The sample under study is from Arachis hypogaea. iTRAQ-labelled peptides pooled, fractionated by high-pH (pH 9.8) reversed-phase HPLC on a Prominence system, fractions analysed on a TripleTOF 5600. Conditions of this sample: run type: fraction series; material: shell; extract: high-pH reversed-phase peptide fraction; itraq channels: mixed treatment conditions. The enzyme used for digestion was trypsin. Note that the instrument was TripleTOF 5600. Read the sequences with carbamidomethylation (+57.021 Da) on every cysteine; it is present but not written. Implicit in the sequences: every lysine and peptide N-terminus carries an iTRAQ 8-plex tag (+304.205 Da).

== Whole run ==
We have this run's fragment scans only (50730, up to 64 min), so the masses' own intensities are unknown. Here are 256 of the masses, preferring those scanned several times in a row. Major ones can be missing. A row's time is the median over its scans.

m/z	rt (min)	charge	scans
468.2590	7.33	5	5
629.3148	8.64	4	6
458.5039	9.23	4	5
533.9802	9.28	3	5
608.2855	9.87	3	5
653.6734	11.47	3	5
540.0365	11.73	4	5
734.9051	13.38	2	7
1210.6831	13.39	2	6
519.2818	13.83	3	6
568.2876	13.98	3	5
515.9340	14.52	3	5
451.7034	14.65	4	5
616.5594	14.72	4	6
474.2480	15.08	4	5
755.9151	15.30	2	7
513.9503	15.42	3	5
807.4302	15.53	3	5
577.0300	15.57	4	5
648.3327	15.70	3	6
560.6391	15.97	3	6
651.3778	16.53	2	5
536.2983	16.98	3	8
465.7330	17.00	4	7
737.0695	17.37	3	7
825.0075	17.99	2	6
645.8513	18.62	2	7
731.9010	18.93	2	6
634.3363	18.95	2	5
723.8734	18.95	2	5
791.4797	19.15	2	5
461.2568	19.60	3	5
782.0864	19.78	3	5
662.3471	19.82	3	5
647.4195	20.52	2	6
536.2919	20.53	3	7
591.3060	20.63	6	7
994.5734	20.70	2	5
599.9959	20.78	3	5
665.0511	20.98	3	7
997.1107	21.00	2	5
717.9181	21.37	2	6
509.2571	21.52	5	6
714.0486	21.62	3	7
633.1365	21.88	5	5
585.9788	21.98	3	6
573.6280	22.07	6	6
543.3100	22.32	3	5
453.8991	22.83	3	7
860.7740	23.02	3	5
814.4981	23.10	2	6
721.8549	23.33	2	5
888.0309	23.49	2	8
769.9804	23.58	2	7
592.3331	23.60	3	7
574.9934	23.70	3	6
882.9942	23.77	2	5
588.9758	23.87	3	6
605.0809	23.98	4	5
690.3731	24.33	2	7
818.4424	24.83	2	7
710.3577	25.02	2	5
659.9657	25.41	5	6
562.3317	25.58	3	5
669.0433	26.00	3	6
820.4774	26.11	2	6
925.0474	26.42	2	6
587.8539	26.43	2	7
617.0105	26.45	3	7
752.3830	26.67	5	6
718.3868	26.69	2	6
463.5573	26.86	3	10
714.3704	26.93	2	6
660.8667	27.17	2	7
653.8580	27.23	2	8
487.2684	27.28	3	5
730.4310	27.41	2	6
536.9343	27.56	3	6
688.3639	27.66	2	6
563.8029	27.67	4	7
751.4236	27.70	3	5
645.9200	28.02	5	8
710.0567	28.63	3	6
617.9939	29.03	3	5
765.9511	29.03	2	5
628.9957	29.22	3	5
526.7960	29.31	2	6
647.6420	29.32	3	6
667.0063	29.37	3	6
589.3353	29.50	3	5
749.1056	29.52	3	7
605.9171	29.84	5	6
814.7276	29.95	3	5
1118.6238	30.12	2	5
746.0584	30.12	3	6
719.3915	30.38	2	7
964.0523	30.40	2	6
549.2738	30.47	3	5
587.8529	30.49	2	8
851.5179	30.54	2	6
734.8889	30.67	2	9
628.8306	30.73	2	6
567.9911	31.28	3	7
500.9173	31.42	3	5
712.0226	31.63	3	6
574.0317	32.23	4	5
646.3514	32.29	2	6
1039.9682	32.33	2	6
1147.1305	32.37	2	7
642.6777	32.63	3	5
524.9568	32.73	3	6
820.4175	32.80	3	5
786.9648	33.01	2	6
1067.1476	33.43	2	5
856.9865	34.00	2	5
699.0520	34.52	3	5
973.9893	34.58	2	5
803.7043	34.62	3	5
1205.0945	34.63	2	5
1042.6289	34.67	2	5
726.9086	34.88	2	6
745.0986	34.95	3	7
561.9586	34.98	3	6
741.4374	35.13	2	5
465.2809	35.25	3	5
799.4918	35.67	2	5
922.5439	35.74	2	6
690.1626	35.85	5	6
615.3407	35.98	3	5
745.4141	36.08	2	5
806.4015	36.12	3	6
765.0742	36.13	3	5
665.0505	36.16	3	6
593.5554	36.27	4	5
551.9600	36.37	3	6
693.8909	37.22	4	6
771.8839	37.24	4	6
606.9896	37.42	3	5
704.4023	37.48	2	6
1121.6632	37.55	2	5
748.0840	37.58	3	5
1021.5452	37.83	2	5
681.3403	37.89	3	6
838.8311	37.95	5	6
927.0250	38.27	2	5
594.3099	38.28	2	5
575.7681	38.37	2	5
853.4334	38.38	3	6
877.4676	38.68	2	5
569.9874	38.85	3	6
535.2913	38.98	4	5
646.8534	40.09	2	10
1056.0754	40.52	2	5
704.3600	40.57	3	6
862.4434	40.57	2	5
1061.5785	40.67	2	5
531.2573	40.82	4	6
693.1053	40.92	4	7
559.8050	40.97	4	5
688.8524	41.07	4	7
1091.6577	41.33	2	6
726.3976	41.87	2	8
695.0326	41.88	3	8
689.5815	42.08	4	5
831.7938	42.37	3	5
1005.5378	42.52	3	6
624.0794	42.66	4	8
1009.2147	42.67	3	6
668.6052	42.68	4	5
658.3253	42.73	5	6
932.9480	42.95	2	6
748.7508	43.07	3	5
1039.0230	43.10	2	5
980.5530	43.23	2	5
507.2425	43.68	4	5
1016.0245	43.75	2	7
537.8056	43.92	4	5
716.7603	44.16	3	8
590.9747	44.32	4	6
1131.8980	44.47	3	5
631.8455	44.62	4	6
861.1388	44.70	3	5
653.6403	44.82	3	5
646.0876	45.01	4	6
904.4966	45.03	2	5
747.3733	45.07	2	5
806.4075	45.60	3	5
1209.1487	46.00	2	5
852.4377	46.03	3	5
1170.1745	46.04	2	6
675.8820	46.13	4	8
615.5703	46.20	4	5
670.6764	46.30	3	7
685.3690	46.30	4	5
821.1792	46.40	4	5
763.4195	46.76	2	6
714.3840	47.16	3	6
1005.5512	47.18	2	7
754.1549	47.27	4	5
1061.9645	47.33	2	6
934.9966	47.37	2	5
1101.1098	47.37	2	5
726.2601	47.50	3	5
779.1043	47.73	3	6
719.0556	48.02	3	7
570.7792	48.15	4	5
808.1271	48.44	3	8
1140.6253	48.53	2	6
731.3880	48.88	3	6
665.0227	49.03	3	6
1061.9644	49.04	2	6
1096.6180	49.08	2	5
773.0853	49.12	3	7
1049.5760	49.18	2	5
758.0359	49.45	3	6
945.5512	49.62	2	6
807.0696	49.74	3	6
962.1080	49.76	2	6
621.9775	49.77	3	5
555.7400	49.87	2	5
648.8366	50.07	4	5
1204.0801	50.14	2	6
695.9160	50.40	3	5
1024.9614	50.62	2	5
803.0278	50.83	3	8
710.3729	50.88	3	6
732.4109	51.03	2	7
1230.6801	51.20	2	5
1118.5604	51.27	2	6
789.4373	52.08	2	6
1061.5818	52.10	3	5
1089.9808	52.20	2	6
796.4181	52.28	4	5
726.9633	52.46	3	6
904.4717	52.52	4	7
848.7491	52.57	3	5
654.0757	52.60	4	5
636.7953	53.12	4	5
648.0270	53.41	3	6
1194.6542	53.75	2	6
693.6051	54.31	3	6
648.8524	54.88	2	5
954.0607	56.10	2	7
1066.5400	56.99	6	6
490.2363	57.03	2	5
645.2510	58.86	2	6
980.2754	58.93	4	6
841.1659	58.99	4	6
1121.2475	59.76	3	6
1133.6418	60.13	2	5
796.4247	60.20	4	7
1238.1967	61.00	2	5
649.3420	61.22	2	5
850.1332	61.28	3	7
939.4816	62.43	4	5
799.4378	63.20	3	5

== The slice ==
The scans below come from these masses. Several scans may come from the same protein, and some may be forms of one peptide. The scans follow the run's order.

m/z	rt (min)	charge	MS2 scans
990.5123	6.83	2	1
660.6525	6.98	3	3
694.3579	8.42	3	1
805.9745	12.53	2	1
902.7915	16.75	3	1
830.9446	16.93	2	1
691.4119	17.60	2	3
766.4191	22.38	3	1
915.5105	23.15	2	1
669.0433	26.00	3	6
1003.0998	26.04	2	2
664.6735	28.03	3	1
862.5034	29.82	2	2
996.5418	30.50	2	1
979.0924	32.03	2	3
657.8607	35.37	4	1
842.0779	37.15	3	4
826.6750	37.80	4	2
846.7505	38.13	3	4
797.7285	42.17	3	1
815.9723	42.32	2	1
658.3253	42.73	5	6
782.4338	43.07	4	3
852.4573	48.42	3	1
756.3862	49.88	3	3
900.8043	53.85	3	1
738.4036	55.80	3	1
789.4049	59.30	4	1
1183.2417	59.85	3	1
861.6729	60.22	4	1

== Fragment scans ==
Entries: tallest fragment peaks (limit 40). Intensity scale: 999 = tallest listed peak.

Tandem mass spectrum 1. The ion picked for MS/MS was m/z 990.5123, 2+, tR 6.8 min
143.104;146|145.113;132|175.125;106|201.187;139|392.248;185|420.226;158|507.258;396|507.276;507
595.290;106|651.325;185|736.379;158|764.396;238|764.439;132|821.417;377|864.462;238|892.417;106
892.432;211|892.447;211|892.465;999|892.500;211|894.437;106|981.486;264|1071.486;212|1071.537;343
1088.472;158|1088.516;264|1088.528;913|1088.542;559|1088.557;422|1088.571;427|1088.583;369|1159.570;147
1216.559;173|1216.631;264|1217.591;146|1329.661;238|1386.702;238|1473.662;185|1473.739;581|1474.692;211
Plausible peptides:
1. SDSGLGAPPASASASASSR | 99%
Ions assigned: b7 = 892.465, y12 = 1088.528, b14 = 1473.739, b2 = 507.276, y5 = 507.258, b6 = 821.417, p-H2O 2+ = 981.486, y16 = 1386.702, b5 = 764.396, y15 = 1329.661, y12-NH3 = 1071.486, b1 = 392.248, b4 = 651.325, y4 = 420.226, y13 = 1159.570, y10 = 894.437

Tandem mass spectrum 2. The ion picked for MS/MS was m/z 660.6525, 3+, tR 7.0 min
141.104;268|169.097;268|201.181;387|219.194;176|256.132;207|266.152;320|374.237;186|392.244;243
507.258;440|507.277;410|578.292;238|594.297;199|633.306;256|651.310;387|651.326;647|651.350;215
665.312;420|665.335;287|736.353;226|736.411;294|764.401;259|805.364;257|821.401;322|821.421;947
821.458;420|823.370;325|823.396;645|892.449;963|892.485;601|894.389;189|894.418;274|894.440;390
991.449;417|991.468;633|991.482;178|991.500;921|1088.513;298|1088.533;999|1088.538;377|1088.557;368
The same neutral mass as scan 1, at another charge and at about the same time. Shared peaks include scan 1's b2, b4, b5, b6, b7, y5, y10 and y12.
Plausible peptides:
1. SDSGLGAPPASASASASSR | 99%
Ions assigned: y12 = 1088.533, b6 = 821.421, b4 = 651.326, y9 = 823.396, b7 = 892.485, y5 = 507.258, y7 = 665.312, b2 = 507.277, internal APP = 266.152, a5 = 736.411, y15 2+ = 665.335, y10 = 894.418, internal AP-CO = 141.104, internal AP = 169.097, b5 = 764.401, y9-H2O = 805.364, b4-H2O = 633.306, b1 = 392.244, y6 = 578.292, y8 = 736.353, b3 = 594.297, y11 = 991.482

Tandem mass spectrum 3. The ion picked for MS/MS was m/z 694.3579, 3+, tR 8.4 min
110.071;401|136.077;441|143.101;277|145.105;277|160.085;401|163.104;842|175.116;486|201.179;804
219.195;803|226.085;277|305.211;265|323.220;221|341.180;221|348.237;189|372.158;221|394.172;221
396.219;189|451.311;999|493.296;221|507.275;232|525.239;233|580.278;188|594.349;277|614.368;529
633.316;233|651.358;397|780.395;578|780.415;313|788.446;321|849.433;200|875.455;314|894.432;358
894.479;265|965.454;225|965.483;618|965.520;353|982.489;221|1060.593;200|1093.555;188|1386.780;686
Plausible peptides:
1. STTGENAQLSSSYK | 99%
Ions assigned: y1 = 451.311, b7 = 965.483, b5 = 780.395, immonium Y = 136.077, b4 = 651.358, b6 = 894.432, y4 = 788.446, b3 = 594.349, whole tag = 305.211, b2 = 493.296, b8 = 1093.555

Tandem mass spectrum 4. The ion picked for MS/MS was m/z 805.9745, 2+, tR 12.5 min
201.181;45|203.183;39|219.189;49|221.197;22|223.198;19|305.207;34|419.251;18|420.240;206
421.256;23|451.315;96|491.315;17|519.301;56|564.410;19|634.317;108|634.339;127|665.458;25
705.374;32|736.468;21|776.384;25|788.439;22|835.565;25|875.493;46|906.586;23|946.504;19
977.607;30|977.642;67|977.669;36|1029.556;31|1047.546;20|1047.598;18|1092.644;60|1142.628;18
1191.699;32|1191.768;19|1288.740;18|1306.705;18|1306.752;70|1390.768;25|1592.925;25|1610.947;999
Plausible peptides:
1. DVN[+0.9840]AAVATIK | 99%
Ions assigned: b1 = 420.240, b3 = 634.339, y1 = 451.315, y7 = 977.642, y8 = 1092.644, b2 = 519.301, b6 = 875.493, b4 = 705.374, b8-H2O = 1029.556, y3 = 665.458, y5 = 835.565, y6 = 906.586, b8 = 1047.546, y2 = 564.410, b7 = 946.504, b9-H2O = 1142.628, a2 = 491.315

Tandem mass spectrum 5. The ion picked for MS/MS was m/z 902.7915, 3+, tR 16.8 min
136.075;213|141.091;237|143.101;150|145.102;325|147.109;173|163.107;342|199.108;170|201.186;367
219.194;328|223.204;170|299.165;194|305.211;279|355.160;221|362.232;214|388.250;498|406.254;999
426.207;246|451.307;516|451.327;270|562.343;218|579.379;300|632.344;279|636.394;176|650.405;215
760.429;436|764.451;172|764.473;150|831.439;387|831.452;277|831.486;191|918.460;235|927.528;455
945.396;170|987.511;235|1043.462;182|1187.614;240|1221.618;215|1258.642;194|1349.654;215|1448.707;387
Plausible peptides:
1. TPEQASSSEQVAEMYNAQK | 99%
Ions assigned: b1 = 406.254, y5 = 927.528, b4 = 760.429, b11 = 1448.707, y2 = 579.379, whole tag = 305.211, b3 = 632.344, b5 = 831.452, y7 = 1187.614, b7-H2O = 987.511, internal PEQ = 355.160, y2-NH3 = 562.343, b10 = 1349.654, y3 = 650.405, immonium Y = 136.075, y8 = 1258.642, y4 = 764.451

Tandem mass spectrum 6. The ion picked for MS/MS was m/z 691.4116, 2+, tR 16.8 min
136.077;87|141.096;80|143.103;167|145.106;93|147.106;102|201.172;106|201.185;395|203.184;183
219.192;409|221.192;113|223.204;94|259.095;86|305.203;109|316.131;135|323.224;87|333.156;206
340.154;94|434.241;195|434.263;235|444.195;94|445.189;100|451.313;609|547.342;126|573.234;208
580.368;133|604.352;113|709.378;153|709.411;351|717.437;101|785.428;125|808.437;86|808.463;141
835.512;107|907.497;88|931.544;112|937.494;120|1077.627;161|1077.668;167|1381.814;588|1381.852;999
Plausible peptides:
1. ELGLVDK | 55%
Ions assigned: y1 = 451.313, b1 = 434.263, b2 = 547.342, b3 = 604.352, b6 = 931.544, y5 = 835.512, b4 = 717.437

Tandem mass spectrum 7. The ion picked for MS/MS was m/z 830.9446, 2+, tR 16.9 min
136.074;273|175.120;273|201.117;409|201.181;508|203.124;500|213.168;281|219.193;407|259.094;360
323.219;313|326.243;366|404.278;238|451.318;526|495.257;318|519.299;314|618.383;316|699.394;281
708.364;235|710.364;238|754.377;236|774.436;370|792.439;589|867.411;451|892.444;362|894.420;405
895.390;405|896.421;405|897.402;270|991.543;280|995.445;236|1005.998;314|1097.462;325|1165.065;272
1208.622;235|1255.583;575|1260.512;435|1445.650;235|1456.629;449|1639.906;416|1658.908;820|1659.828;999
Plausible peptides: no confident match

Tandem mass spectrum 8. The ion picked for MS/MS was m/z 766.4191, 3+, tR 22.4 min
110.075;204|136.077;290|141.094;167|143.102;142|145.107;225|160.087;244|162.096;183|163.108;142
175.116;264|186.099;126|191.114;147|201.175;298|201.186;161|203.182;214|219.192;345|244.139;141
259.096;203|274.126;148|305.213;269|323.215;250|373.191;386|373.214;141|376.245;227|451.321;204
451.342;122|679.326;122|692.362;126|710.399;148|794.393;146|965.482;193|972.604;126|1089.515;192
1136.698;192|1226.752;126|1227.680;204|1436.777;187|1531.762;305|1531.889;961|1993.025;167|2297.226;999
Plausible peptides:
1. ASVVKDDGNDVIDSVR | 50%
Ions assigned: whole tag = 305.213, y1 = 175.116, b1 = 376.245, y10 = 1089.515

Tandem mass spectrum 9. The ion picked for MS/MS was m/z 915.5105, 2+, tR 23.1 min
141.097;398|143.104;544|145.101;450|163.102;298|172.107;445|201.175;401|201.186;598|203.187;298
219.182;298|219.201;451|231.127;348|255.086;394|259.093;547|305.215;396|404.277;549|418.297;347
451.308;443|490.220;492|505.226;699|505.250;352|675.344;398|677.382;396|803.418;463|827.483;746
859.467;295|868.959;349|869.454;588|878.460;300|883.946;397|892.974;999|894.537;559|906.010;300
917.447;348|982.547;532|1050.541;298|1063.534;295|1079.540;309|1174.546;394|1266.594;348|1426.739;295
Plausible peptides:
1. VGSELMESEIK | 90%
Ions assigned: b1 = 404.277, b4 = 677.382, b9 = 1266.594, b7 = 1050.541, y10 = 1426.739

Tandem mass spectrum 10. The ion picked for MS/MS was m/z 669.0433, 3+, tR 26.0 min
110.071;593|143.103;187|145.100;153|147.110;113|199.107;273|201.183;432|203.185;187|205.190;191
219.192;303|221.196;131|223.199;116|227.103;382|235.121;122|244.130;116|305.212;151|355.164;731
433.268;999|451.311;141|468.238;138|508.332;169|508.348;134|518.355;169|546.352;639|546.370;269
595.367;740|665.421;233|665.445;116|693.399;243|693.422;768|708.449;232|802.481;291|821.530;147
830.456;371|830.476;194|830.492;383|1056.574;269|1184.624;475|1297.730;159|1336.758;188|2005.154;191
Plausible peptides:
1. QLFHPEQLISGK | 99%
Ions assigned: b1 = 433.268, b3 = 693.422, y3 = 595.367, b2 = 546.352, immonium H = 110.071, b7 = 1184.624, internal PE = 227.103, a4 = 802.481, internal PE-CO = 199.107, b6 = 1056.574, a3 = 665.421, y4 = 708.449, b4 = 830.476, p = 2005.154, a2 = 518.355, y2 = 508.332, b8 = 1297.730, whole tag = 305.212, y5 = 821.530, y1 = 451.311, internal PEQL = 468.238

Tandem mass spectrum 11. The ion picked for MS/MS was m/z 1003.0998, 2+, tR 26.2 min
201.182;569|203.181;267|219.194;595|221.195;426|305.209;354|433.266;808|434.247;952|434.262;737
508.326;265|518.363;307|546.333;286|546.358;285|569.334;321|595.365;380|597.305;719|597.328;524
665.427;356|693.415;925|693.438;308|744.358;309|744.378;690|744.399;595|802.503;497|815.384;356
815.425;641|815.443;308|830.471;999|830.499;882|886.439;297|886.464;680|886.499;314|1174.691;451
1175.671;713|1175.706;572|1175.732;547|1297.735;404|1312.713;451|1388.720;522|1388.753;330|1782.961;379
Same neutral mass as scan 10, at another charge and at about the same time. Recurring here: scan 10's b1, b2, b3, b4, y2 and y3.
Plausible peptides:
1. QLFHPEQLISGK | 99%
Ions assigned: b4 = 830.471, b3 = 693.415, b1 = 433.266, y8 = 1175.671, y3 = 595.365, a3 = 665.427, whole tag = 305.209, a2 = 518.363, b2 = 546.358, y2 = 508.326

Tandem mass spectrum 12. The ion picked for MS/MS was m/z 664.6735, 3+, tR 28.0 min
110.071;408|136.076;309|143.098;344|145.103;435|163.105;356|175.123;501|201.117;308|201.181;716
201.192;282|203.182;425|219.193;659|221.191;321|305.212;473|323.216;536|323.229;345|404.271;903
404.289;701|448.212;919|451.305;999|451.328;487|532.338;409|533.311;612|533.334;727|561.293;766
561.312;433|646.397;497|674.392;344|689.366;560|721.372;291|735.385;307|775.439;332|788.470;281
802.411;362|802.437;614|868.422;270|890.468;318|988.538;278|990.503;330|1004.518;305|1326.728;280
Plausible peptides:
1. VEIEDNSVLQISGER | 99%
Ions assigned: y4 = 448.212, y5 = 561.293, b2 = 533.334, b1 = 404.289, y7 = 802.437, y6 = 689.366, b3 = 646.397, whole tag = 305.212, b4 = 775.439, b5 = 890.468, b6 = 1004.518, y13-H2O 2+ = 721.372, y9 = 988.538

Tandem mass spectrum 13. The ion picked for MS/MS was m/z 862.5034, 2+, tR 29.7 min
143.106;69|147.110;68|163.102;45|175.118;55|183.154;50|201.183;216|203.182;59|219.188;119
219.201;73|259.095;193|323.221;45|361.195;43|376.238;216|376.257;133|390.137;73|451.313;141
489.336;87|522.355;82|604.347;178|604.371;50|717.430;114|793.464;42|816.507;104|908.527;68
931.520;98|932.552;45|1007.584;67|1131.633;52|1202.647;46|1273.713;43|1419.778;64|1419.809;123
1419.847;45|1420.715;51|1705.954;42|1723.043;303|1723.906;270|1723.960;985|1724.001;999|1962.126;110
Plausible peptides:
1. AIDLVDEAAAK | 90%
Ions assigned: y1 = 451.313, b1 = 376.257, b5 = 816.507, b2 = 489.336, y2 = 522.355, y7 = 1007.584, b8 = 1131.633, b3 = 604.371, b9 = 1202.647, b10 = 1273.713, y5 = 793.464

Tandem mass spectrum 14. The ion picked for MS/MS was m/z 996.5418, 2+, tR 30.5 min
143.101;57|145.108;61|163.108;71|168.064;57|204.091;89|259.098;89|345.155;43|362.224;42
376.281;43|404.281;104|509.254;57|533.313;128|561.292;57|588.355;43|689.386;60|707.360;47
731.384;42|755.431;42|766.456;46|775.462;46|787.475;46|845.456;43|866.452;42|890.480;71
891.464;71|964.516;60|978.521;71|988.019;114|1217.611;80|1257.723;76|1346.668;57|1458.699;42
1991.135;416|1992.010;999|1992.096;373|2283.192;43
The same neutral mass as scan 12, at another charge, but 2 min later. Recurring here: scan 12's b1, b5 and y5.
Plausible peptides:
1. VEIEDNSVLQISGER | 90%
Ions assigned: b2 = 533.313, p-NH3 2+ = 988.019, b1 = 404.281, y11 = 1217.611, b5 = 890.480, y5 = 561.292, y12 = 1346.668, b4 = 775.462, a1 = 376.281

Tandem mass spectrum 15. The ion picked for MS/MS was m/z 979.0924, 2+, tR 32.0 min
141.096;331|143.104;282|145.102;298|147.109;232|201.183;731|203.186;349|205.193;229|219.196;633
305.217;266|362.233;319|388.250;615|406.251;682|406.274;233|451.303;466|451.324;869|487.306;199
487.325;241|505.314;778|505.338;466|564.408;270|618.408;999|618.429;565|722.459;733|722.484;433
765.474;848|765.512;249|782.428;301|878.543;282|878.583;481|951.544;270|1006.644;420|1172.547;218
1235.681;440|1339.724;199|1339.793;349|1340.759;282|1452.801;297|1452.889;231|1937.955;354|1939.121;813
Plausible peptides: no reliable match

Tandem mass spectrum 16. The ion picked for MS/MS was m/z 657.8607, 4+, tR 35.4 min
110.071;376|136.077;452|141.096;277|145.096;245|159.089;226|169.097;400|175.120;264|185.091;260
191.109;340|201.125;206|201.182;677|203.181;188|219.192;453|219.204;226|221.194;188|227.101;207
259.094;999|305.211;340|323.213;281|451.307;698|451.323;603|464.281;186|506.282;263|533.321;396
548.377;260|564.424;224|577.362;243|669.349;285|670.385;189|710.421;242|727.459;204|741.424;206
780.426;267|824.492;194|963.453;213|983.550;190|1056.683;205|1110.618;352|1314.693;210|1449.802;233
Plausible peptides:
1. LDHAVGNVPELAPAVNYLK | 90%
Ions assigned: y1 = 451.323, immonium Y = 136.077, b2 = 533.321, immonium H = 110.071, b8 = 1110.618, whole tag = 305.211, b7 2+ = 506.282, b11 = 1449.802, b4 = 741.424, y3 = 727.459, y4-NH3 = 824.492, b3 = 670.385

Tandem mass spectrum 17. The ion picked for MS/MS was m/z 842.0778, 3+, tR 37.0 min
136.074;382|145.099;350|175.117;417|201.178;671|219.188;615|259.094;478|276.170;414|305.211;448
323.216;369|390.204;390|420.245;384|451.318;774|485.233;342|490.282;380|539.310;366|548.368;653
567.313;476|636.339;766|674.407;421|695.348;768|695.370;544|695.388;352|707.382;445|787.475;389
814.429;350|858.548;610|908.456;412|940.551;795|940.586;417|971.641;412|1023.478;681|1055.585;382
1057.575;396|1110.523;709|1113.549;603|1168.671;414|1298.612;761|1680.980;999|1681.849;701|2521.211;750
Plausible peptides:
1. DFQFPSSLTSSDNSAFVNTR | 99%
Ions assigned: y5 = 636.339, y12 = 1298.612, y10 = 1110.523, y9 = 1023.478, b7 = 1113.549, b3 = 695.370, b2 = 567.313, whole tag = 305.211, y6 = 707.382, y1 = 175.117, y2 = 276.170, y8 = 908.456, y3 = 390.204, b1 = 420.245, a2 = 539.310

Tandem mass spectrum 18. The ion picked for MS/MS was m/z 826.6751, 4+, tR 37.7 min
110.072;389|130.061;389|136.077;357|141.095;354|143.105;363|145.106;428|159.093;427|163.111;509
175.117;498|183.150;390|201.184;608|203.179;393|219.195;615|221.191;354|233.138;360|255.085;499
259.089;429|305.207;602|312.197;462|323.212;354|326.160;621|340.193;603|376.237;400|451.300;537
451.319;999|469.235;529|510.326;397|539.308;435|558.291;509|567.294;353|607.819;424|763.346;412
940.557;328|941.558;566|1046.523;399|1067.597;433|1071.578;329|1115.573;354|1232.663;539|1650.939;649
Plausible peptides:
1. AYHEQLSVPEITNAVFEPSSMM[+15.9949]AK | 30%
2. AYHEQLSVPEITNAVFEPSSM[+15.9949]MAK | 25%
Same sequence; the site is what is uncertain.
Ions assigned under the best match: y1 = 451.319, b8 = 1232.663, b7-H2O 2+ = 558.291, b2 = 539.308, b8-H2O 2+ = 607.819, immonium H = 110.072, immonium Y = 136.077, b7-H2O = 1115.573, b7 2+ = 567.294

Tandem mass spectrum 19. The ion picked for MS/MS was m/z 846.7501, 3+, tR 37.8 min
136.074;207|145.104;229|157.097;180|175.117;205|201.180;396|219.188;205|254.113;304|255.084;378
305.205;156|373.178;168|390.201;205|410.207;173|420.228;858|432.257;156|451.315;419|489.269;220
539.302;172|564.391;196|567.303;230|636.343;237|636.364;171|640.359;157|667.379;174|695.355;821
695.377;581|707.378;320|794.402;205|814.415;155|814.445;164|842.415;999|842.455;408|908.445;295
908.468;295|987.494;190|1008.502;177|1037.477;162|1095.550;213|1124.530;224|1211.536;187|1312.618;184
Plausible peptides:
1. DFQFPSSLTSSENSAFVNTR | 99%
Ions assigned: b4 = 842.415, b3 = 695.377, y6 = 707.378, y8 = 908.468, y5 = 636.343, b2 = 567.303, y10 = 1124.530, y4 = 489.269, b7-H2O = 1095.550, y1 = 175.117, y3 = 390.201, y7 = 794.402, y11 = 1211.536, y12 = 1312.618, b6-H2O = 1008.502, a3 = 667.379, a2 = 539.302, y3-NH3 = 373.178, y9 = 1037.477

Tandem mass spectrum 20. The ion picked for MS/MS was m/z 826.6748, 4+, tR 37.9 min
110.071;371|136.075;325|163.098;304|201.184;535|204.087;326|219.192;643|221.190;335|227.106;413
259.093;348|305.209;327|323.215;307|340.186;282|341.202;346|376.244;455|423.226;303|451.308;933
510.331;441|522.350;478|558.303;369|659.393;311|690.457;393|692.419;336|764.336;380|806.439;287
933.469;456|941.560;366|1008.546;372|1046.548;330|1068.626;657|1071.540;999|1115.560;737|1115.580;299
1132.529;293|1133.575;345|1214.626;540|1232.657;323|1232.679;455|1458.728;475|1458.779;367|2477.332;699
Plausible peptides:
1. AYHEQLSVPEITNAVFEPSSM[+15.9949]MAK | 45%
2. AYHEQLSVPEITNAVFEPSSMM[+15.9949]AK | 45%
Same sequence; the site is what is uncertain.
Ions assigned under the best match: y7 = 1071.540, y1 = 451.308, b8-H2O = 1214.626, y2 = 522.350, b10 = 1458.728, b5 = 933.469, b1 = 376.244, immonium H = 110.071, b7-H2O 2+ = 558.303, b7 = 1133.575, b6 = 1046.548, whole tag = 305.209, immonium Y = 136.075, b8 = 1232.657, b7-H2O = 1115.580, internal PEI = 340.186

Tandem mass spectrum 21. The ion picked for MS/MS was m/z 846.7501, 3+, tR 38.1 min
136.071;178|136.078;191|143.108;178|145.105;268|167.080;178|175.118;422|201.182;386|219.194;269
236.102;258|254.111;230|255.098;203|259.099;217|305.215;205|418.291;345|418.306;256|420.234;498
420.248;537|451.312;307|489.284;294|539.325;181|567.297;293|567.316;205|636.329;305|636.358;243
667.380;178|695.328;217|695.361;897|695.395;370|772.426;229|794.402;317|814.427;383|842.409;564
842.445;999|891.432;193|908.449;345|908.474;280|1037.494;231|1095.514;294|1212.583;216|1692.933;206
The same precursor as scan 19 and at about the same time. Shared peaks include that scan's b2, b3, y1, y5, y7, y8 and y9.
Plausible peptides:
1. DFQFPSSLTSSENSAFVNTR | 99%
Ions assigned: b4 = 842.445, b3 = 695.361, b1 = 420.234, y1 = 175.118, y8 = 908.449, y7 = 794.402, y4 = 489.284, b7-H2O = 1095.514, y5 = 636.358, y9 = 1037.494, b2 = 567.316, y8-NH3 = 891.432, a3 = 667.380

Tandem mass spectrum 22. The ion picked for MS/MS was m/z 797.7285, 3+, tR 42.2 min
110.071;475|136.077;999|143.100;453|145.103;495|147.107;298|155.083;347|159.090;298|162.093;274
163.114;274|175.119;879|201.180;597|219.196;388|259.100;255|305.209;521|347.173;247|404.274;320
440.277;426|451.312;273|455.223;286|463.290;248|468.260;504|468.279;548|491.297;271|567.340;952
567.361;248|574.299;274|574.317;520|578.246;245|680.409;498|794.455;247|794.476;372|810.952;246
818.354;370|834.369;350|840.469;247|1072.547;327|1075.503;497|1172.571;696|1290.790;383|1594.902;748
Plausible peptides:
1. YVINYDFPGSLEDYVHR | 99%
Ions assigned: immonium Y = 136.077, b2 = 567.340, y1 = 175.119, y10 = 1172.571, b1 = 468.279, y4 = 574.317, y9 = 1075.503, immonium H = 110.071, a1 = 440.277, b4 = 794.476, b6 = 1072.547

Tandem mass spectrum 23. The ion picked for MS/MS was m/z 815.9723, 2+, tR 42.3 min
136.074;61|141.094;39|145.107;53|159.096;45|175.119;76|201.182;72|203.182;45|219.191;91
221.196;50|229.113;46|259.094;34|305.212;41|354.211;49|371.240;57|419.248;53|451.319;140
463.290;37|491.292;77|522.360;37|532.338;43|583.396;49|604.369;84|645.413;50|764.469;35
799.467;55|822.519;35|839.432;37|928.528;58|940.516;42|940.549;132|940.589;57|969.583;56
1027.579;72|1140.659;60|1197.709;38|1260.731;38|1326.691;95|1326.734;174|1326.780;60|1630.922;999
Plausible peptides:
1. WLVESELVPVR | 99%
Ions assigned: b2 = 604.369, b1 = 491.292, y1 = 175.119, y9 = 1027.579, y10 = 1140.659, y8 = 928.528, y3 = 371.240, y7 = 799.467, y5 = 583.396, y3-NH3 = 354.211, whole tag = 305.212, b8 = 1260.731, a1 = 463.290

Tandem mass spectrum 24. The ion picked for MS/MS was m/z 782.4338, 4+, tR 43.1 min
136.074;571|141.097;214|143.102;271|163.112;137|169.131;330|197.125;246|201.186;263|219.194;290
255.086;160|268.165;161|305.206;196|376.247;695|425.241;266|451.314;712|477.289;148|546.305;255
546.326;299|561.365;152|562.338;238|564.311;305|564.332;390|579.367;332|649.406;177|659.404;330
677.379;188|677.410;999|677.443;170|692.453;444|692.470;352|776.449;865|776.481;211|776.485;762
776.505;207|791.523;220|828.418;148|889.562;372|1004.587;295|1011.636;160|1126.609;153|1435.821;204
Plausible peptides:
1. ATSLVIDGGGGSTTVAPVLDGYVLQK | 90%
Ions assigned: b4 = 677.410, y1 = 451.314, b1 = 376.247, immonium Y = 136.074, y3 = 692.453, b3 = 564.332, b6 = 889.562, y2 = 579.367, internal PV-CO = 169.131, b4-H2O = 659.404, b3-H2O = 546.326, b7 = 1004.587, internal PV = 197.125, y2-NH3 = 562.338, y4 = 791.523, b5 = 776.481, y10 = 1435.821, internal VAP = 268.165, y2-H2O = 561.365, b2 = 477.289

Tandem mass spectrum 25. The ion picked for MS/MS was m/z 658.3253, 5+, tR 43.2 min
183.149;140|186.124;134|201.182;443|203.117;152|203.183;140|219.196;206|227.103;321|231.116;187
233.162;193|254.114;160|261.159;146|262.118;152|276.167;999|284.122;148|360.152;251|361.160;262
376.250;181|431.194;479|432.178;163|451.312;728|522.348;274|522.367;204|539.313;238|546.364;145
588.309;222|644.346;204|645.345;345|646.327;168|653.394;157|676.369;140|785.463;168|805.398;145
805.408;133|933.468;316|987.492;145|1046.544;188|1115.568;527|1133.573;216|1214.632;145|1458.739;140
Plausible peptides:
1. AYHEQLSVPEITNAVFEPSSMMAK | 90%
Ions assigned: y1 = 451.312, b7-H2O = 1115.568, b5 = 933.468, y2 = 522.348, b2 = 539.313, b7 = 1133.573, b6 = 1046.544, b1 = 376.250, y3 = 653.394, b8-H2O = 1214.632, b3 = 676.369, b10 = 1458.739, b4 = 805.408

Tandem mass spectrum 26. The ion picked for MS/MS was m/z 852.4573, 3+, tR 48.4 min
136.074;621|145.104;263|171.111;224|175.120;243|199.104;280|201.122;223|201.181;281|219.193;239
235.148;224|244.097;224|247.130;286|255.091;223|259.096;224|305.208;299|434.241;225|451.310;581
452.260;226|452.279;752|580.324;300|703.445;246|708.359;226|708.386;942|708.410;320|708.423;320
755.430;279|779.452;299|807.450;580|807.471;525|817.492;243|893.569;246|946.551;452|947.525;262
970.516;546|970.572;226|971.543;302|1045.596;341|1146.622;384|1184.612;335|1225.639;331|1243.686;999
Plausible peptides:
1. FQQVYVDQPTVEDTISILR | 99%
Ions assigned: y11 = 1243.686, b1 = 452.279, immonium Y = 136.074, b5 = 970.516, b4 = 807.471, y10 = 1146.622, y9 = 1045.596, b7 = 1184.612, b3 = 708.410, y1 = 175.120, y7 = 817.492

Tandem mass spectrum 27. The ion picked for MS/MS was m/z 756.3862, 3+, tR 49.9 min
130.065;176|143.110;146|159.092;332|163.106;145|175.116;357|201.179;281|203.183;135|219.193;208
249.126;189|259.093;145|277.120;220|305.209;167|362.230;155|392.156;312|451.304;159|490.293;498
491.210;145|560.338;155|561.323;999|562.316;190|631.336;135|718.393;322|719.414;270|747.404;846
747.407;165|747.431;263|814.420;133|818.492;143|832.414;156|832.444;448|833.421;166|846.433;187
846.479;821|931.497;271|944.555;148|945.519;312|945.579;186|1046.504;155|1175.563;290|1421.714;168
Plausible peptides:
1. GQAWVVFEDVNSASNALR | 99%
Ions assigned: b3 = 561.323, b5 = 846.479, b2 = 490.293, y1 = 175.116, immonium W = 159.092, y7 = 718.393, y11 = 1175.563, y9 = 931.497, a4 = 719.414, internal FE = 277.120, y13 = 1421.714, whole tag = 305.209, y8 M+1 = 833.421, b4 = 747.407, y8 = 832.414, b1 = 362.230, y10 = 1046.504, internal VFED = 491.210, y8-H2O = 814.420

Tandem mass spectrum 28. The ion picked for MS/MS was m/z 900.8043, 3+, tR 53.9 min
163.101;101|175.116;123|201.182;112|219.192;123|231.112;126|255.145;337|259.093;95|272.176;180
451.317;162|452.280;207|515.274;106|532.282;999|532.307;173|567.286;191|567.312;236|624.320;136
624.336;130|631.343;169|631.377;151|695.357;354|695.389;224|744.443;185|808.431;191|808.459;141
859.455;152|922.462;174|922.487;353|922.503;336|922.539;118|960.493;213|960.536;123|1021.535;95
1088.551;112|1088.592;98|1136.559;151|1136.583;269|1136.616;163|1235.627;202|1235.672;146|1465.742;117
Plausible peptides:
1. FDGALNVDVTEFQTN[+0.9840]LVPYPR | 98%
Ions assigned: y4 = 532.282, b4 = 695.357, b6 = 922.487, y2-NH3 = 255.145, b8 = 1136.583, b2 = 567.312, b1 = 452.280, y10 = 1235.627, y6 = 744.443, y2 = 272.176, y7 = 859.455, b9 = 1235.672, b5 = 808.459, b3 = 624.336, y1 = 175.116, b11 = 1465.742, y9 = 1088.592

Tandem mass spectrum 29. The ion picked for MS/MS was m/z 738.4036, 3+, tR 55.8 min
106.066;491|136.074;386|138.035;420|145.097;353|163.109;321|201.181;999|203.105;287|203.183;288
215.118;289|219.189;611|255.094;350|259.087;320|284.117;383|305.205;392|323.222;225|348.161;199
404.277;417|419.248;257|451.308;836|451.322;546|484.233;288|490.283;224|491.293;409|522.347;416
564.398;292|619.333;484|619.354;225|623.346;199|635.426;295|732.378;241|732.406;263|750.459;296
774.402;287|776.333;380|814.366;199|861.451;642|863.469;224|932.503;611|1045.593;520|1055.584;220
Plausible peptides:
1. NAEIEALLSSMDALK | 99%
Ions assigned: b5 = 861.451, b6 = 932.503, y1 = 451.322, b7 = 1045.593, b3 = 619.333, y4 = 750.459, y3 = 635.426, y2 = 564.398, b4 = 732.406, b1 = 419.248, b2 = 490.283, y7 = 1055.584

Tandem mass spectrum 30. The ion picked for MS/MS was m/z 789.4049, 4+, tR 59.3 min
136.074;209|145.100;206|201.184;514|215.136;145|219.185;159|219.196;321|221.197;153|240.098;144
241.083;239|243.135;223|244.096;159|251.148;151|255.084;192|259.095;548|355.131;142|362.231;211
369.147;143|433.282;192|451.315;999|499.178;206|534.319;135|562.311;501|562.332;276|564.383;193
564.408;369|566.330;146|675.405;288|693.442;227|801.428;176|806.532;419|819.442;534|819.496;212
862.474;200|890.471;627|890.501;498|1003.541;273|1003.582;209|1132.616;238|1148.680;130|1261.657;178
Plausible peptides:
1. GAELSGAIEEEEQDMIENVLEIK | 99%
Ions assigned: y1 = 451.315, internal EE = 259.095, b6 = 819.442, b3 = 562.311, b7 = 890.501, y4 = 806.532, y2 = 564.408, b4 = 675.405, internal EE-H2O = 241.083, b9 = 1132.616, y3 = 693.442, internal EL = 243.135, b1 = 362.231, b8 = 1003.582, b10 = 1261.657, b6-H2O = 801.428, y7-NH3 2+ = 566.330, a3 = 534.319, y7 = 1148.680

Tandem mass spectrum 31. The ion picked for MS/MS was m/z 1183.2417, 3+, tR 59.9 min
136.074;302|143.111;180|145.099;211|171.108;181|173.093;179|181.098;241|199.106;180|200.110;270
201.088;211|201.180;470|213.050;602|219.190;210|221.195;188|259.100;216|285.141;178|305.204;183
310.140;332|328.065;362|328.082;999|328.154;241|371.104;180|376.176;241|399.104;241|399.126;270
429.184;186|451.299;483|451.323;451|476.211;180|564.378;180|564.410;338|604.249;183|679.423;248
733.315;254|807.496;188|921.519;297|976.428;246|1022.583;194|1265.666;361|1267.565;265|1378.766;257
Plausible peptides:
1. DAEPTEFEESVGQALFDLENTNQDLK | 90%
Ions assigned: y1 = 451.323, y8 = 1265.666, y2 = 564.410, internal EPT-H2O = 310.140, y5 = 921.519, y9 = 1378.766, internal PTEFEE = 733.315, y3 = 679.423, internal EPT = 328.154, y6 = 1022.583, y4 = 807.496

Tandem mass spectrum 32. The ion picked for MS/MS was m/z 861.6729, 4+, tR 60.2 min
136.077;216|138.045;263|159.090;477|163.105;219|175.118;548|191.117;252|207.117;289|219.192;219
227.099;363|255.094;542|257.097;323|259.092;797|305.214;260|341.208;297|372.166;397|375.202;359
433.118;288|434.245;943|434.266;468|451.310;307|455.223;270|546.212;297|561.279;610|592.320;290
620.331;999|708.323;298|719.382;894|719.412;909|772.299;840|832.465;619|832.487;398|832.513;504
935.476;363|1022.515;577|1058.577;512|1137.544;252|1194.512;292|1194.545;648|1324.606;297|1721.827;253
Plausible peptides:
1. EWVLPEIDSDDIVSAFEGN[+0.9840]SNLFWAER | 85%
Ions assigned: b2 = 620.331, b3 = 719.412, y10 = 1194.545, y4 = 561.279, y8 = 1022.515, y1 = 175.118, b6 = 1058.577, immonium W = 159.090, b4 = 832.487, y7 = 935.476, y3 = 375.202, internal DSDD = 433.118, whole tag = 305.214, y9 = 1137.544

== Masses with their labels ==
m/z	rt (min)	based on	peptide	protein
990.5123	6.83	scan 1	SDSGLGAPPASASASASSR	RNA helicase (A0A445BUS5)
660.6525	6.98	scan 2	SDSGLGAPPASASASASSR	RNA helicase (A0A445BUS5)
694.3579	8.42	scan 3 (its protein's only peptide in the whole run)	STTGENAQLSSSYK	AMP deaminase (A0A445DP62) (rests on one peptide)
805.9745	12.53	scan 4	DVN[+0.9840]AAVATIK	Tubulin alpha chain (A0A445BU13)
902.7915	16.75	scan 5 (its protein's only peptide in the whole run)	TPEQASSSEQVAEMYNAQK	DNA ligase (A0A445AAD1) (rests on one peptide)
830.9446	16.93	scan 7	unlabelled	-
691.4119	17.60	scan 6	ELGLVDK (uncertain)	threonine synthase (A0A444Y8N8), if the peptide is right
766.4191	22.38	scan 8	ASVVKDDGNDVIDSVR (uncertain)	THO complex subunit 2 (A0A445DNF9), if the peptide is right
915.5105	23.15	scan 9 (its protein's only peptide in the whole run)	VGSELMESEIK	non-specific serine/threonine protein kinase (A0A444XWP9) (rests on one peptide)
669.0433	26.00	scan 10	QLFHPEQLISGK	Tubulin alpha chain (A0A445BU13)
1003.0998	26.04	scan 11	QLFHPEQLISGK	Tubulin alpha chain (A0A445BU13)
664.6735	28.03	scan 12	VEIEDNSVLQISGER	SHSP domain-containing protein (A0A445DQZ1)
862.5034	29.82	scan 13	AIDLVDEAAAK	Clp R domain-containing protein (A0A445DBG1)
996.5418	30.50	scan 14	VEIEDNSVLQISGER	SHSP domain-containing protein (A0A445DQZ1)
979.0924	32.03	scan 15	unlabelled	-
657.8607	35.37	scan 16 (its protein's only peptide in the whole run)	LDHAVGNVPELAPAVNYLK	4-hydroxyphenylpyruvate dioxygenase (A0A444YES3) (rests on one peptide)
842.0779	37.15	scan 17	DFQFPSSLTSSDNSAFVNTR	a variant or close relative of SHSP domain-containing protein (A0A445DQZ1)
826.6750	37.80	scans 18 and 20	AYHEQLSVPEITNAVFEPSSM[+15.9949]MAK (site uncertain)	a variant or close relative of Tubulin alpha chain (A0A445BU13)
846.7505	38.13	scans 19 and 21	DFQFPSSLTSSENSAFVNTR	SHSP domain-containing protein (A0A445DQZ1)
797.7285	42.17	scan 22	YVINYDFPGSLEDYVHR	RNA helicase (A0A445BUS5)
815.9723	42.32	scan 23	WLVESELVPVR	THO complex subunit 2 (A0A445DNF9)
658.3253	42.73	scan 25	AYHEQLSVPEITNAVFEPSSMMAK	a variant or close relative of Tubulin alpha chain (A0A445BU13)
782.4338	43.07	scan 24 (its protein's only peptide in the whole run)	ATSLVIDGGGGSTTVAPVLDGYVLQK	Actin-related protein 4 (A0A445DXG0) (rests on one peptide)
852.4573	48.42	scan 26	FQQVYVDQPTVEDTISILR	Clp R domain-containing protein (A0A445DBG1)
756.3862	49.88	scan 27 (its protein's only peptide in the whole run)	GQAWVVFEDVNSASNALR	RRM domain-containing protein (A0A444YIA4) (rests on one peptide)
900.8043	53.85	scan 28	FDGALNVDVTEFQTN[+0.9840]LVPYPR	Tubulin alpha chain (A0A445BU13)
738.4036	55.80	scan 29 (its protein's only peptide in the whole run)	NAEIEALLSSMDALK	Golgin-84 (A0A445D2T1) (rests on one peptide)
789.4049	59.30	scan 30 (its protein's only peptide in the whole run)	GAELSGAIEEEEQDMIENVLEIK	Uncharacterized protein (A0A444YFE5) (rests on one peptide)
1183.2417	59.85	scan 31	DAEPTEFEESVGQALFDLENTNQDLK	40S ribosomal protein S7 (A0A445A2S0)
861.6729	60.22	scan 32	EWVLPEIDSDDIVSAFEGN[+0.9840]SNLFWAER	threonine synthase (A0A444Y8N8)

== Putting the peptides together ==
- Scans 1, 2 and 22: 2 peptides of RNA helicase (Ahy_A08g038947, A0A445BUS5). These scans cover residues 72-90 and 467-483 of its 554 residues.
- Scans 4, 10, 11, 20, 25 and 28: 4 peptides of Tubulin alpha chain (Ahy_A07g033303, A0A445BU13) or of its close relatives. Scan 18 may belong here too.
- Scans 12, 14, 17, 19 and 21: 3 peptides of SHSP domain-containing protein (Ahy_A03g011517, A0A445DQZ1) or of its close relatives.
- Scans 13 and 26: 2 peptides of Clp R domain-containing protein (Ahy_A04g017565, A0A445DBG1). These scans cover residues 416-434 and 473-483 of its 980 residues.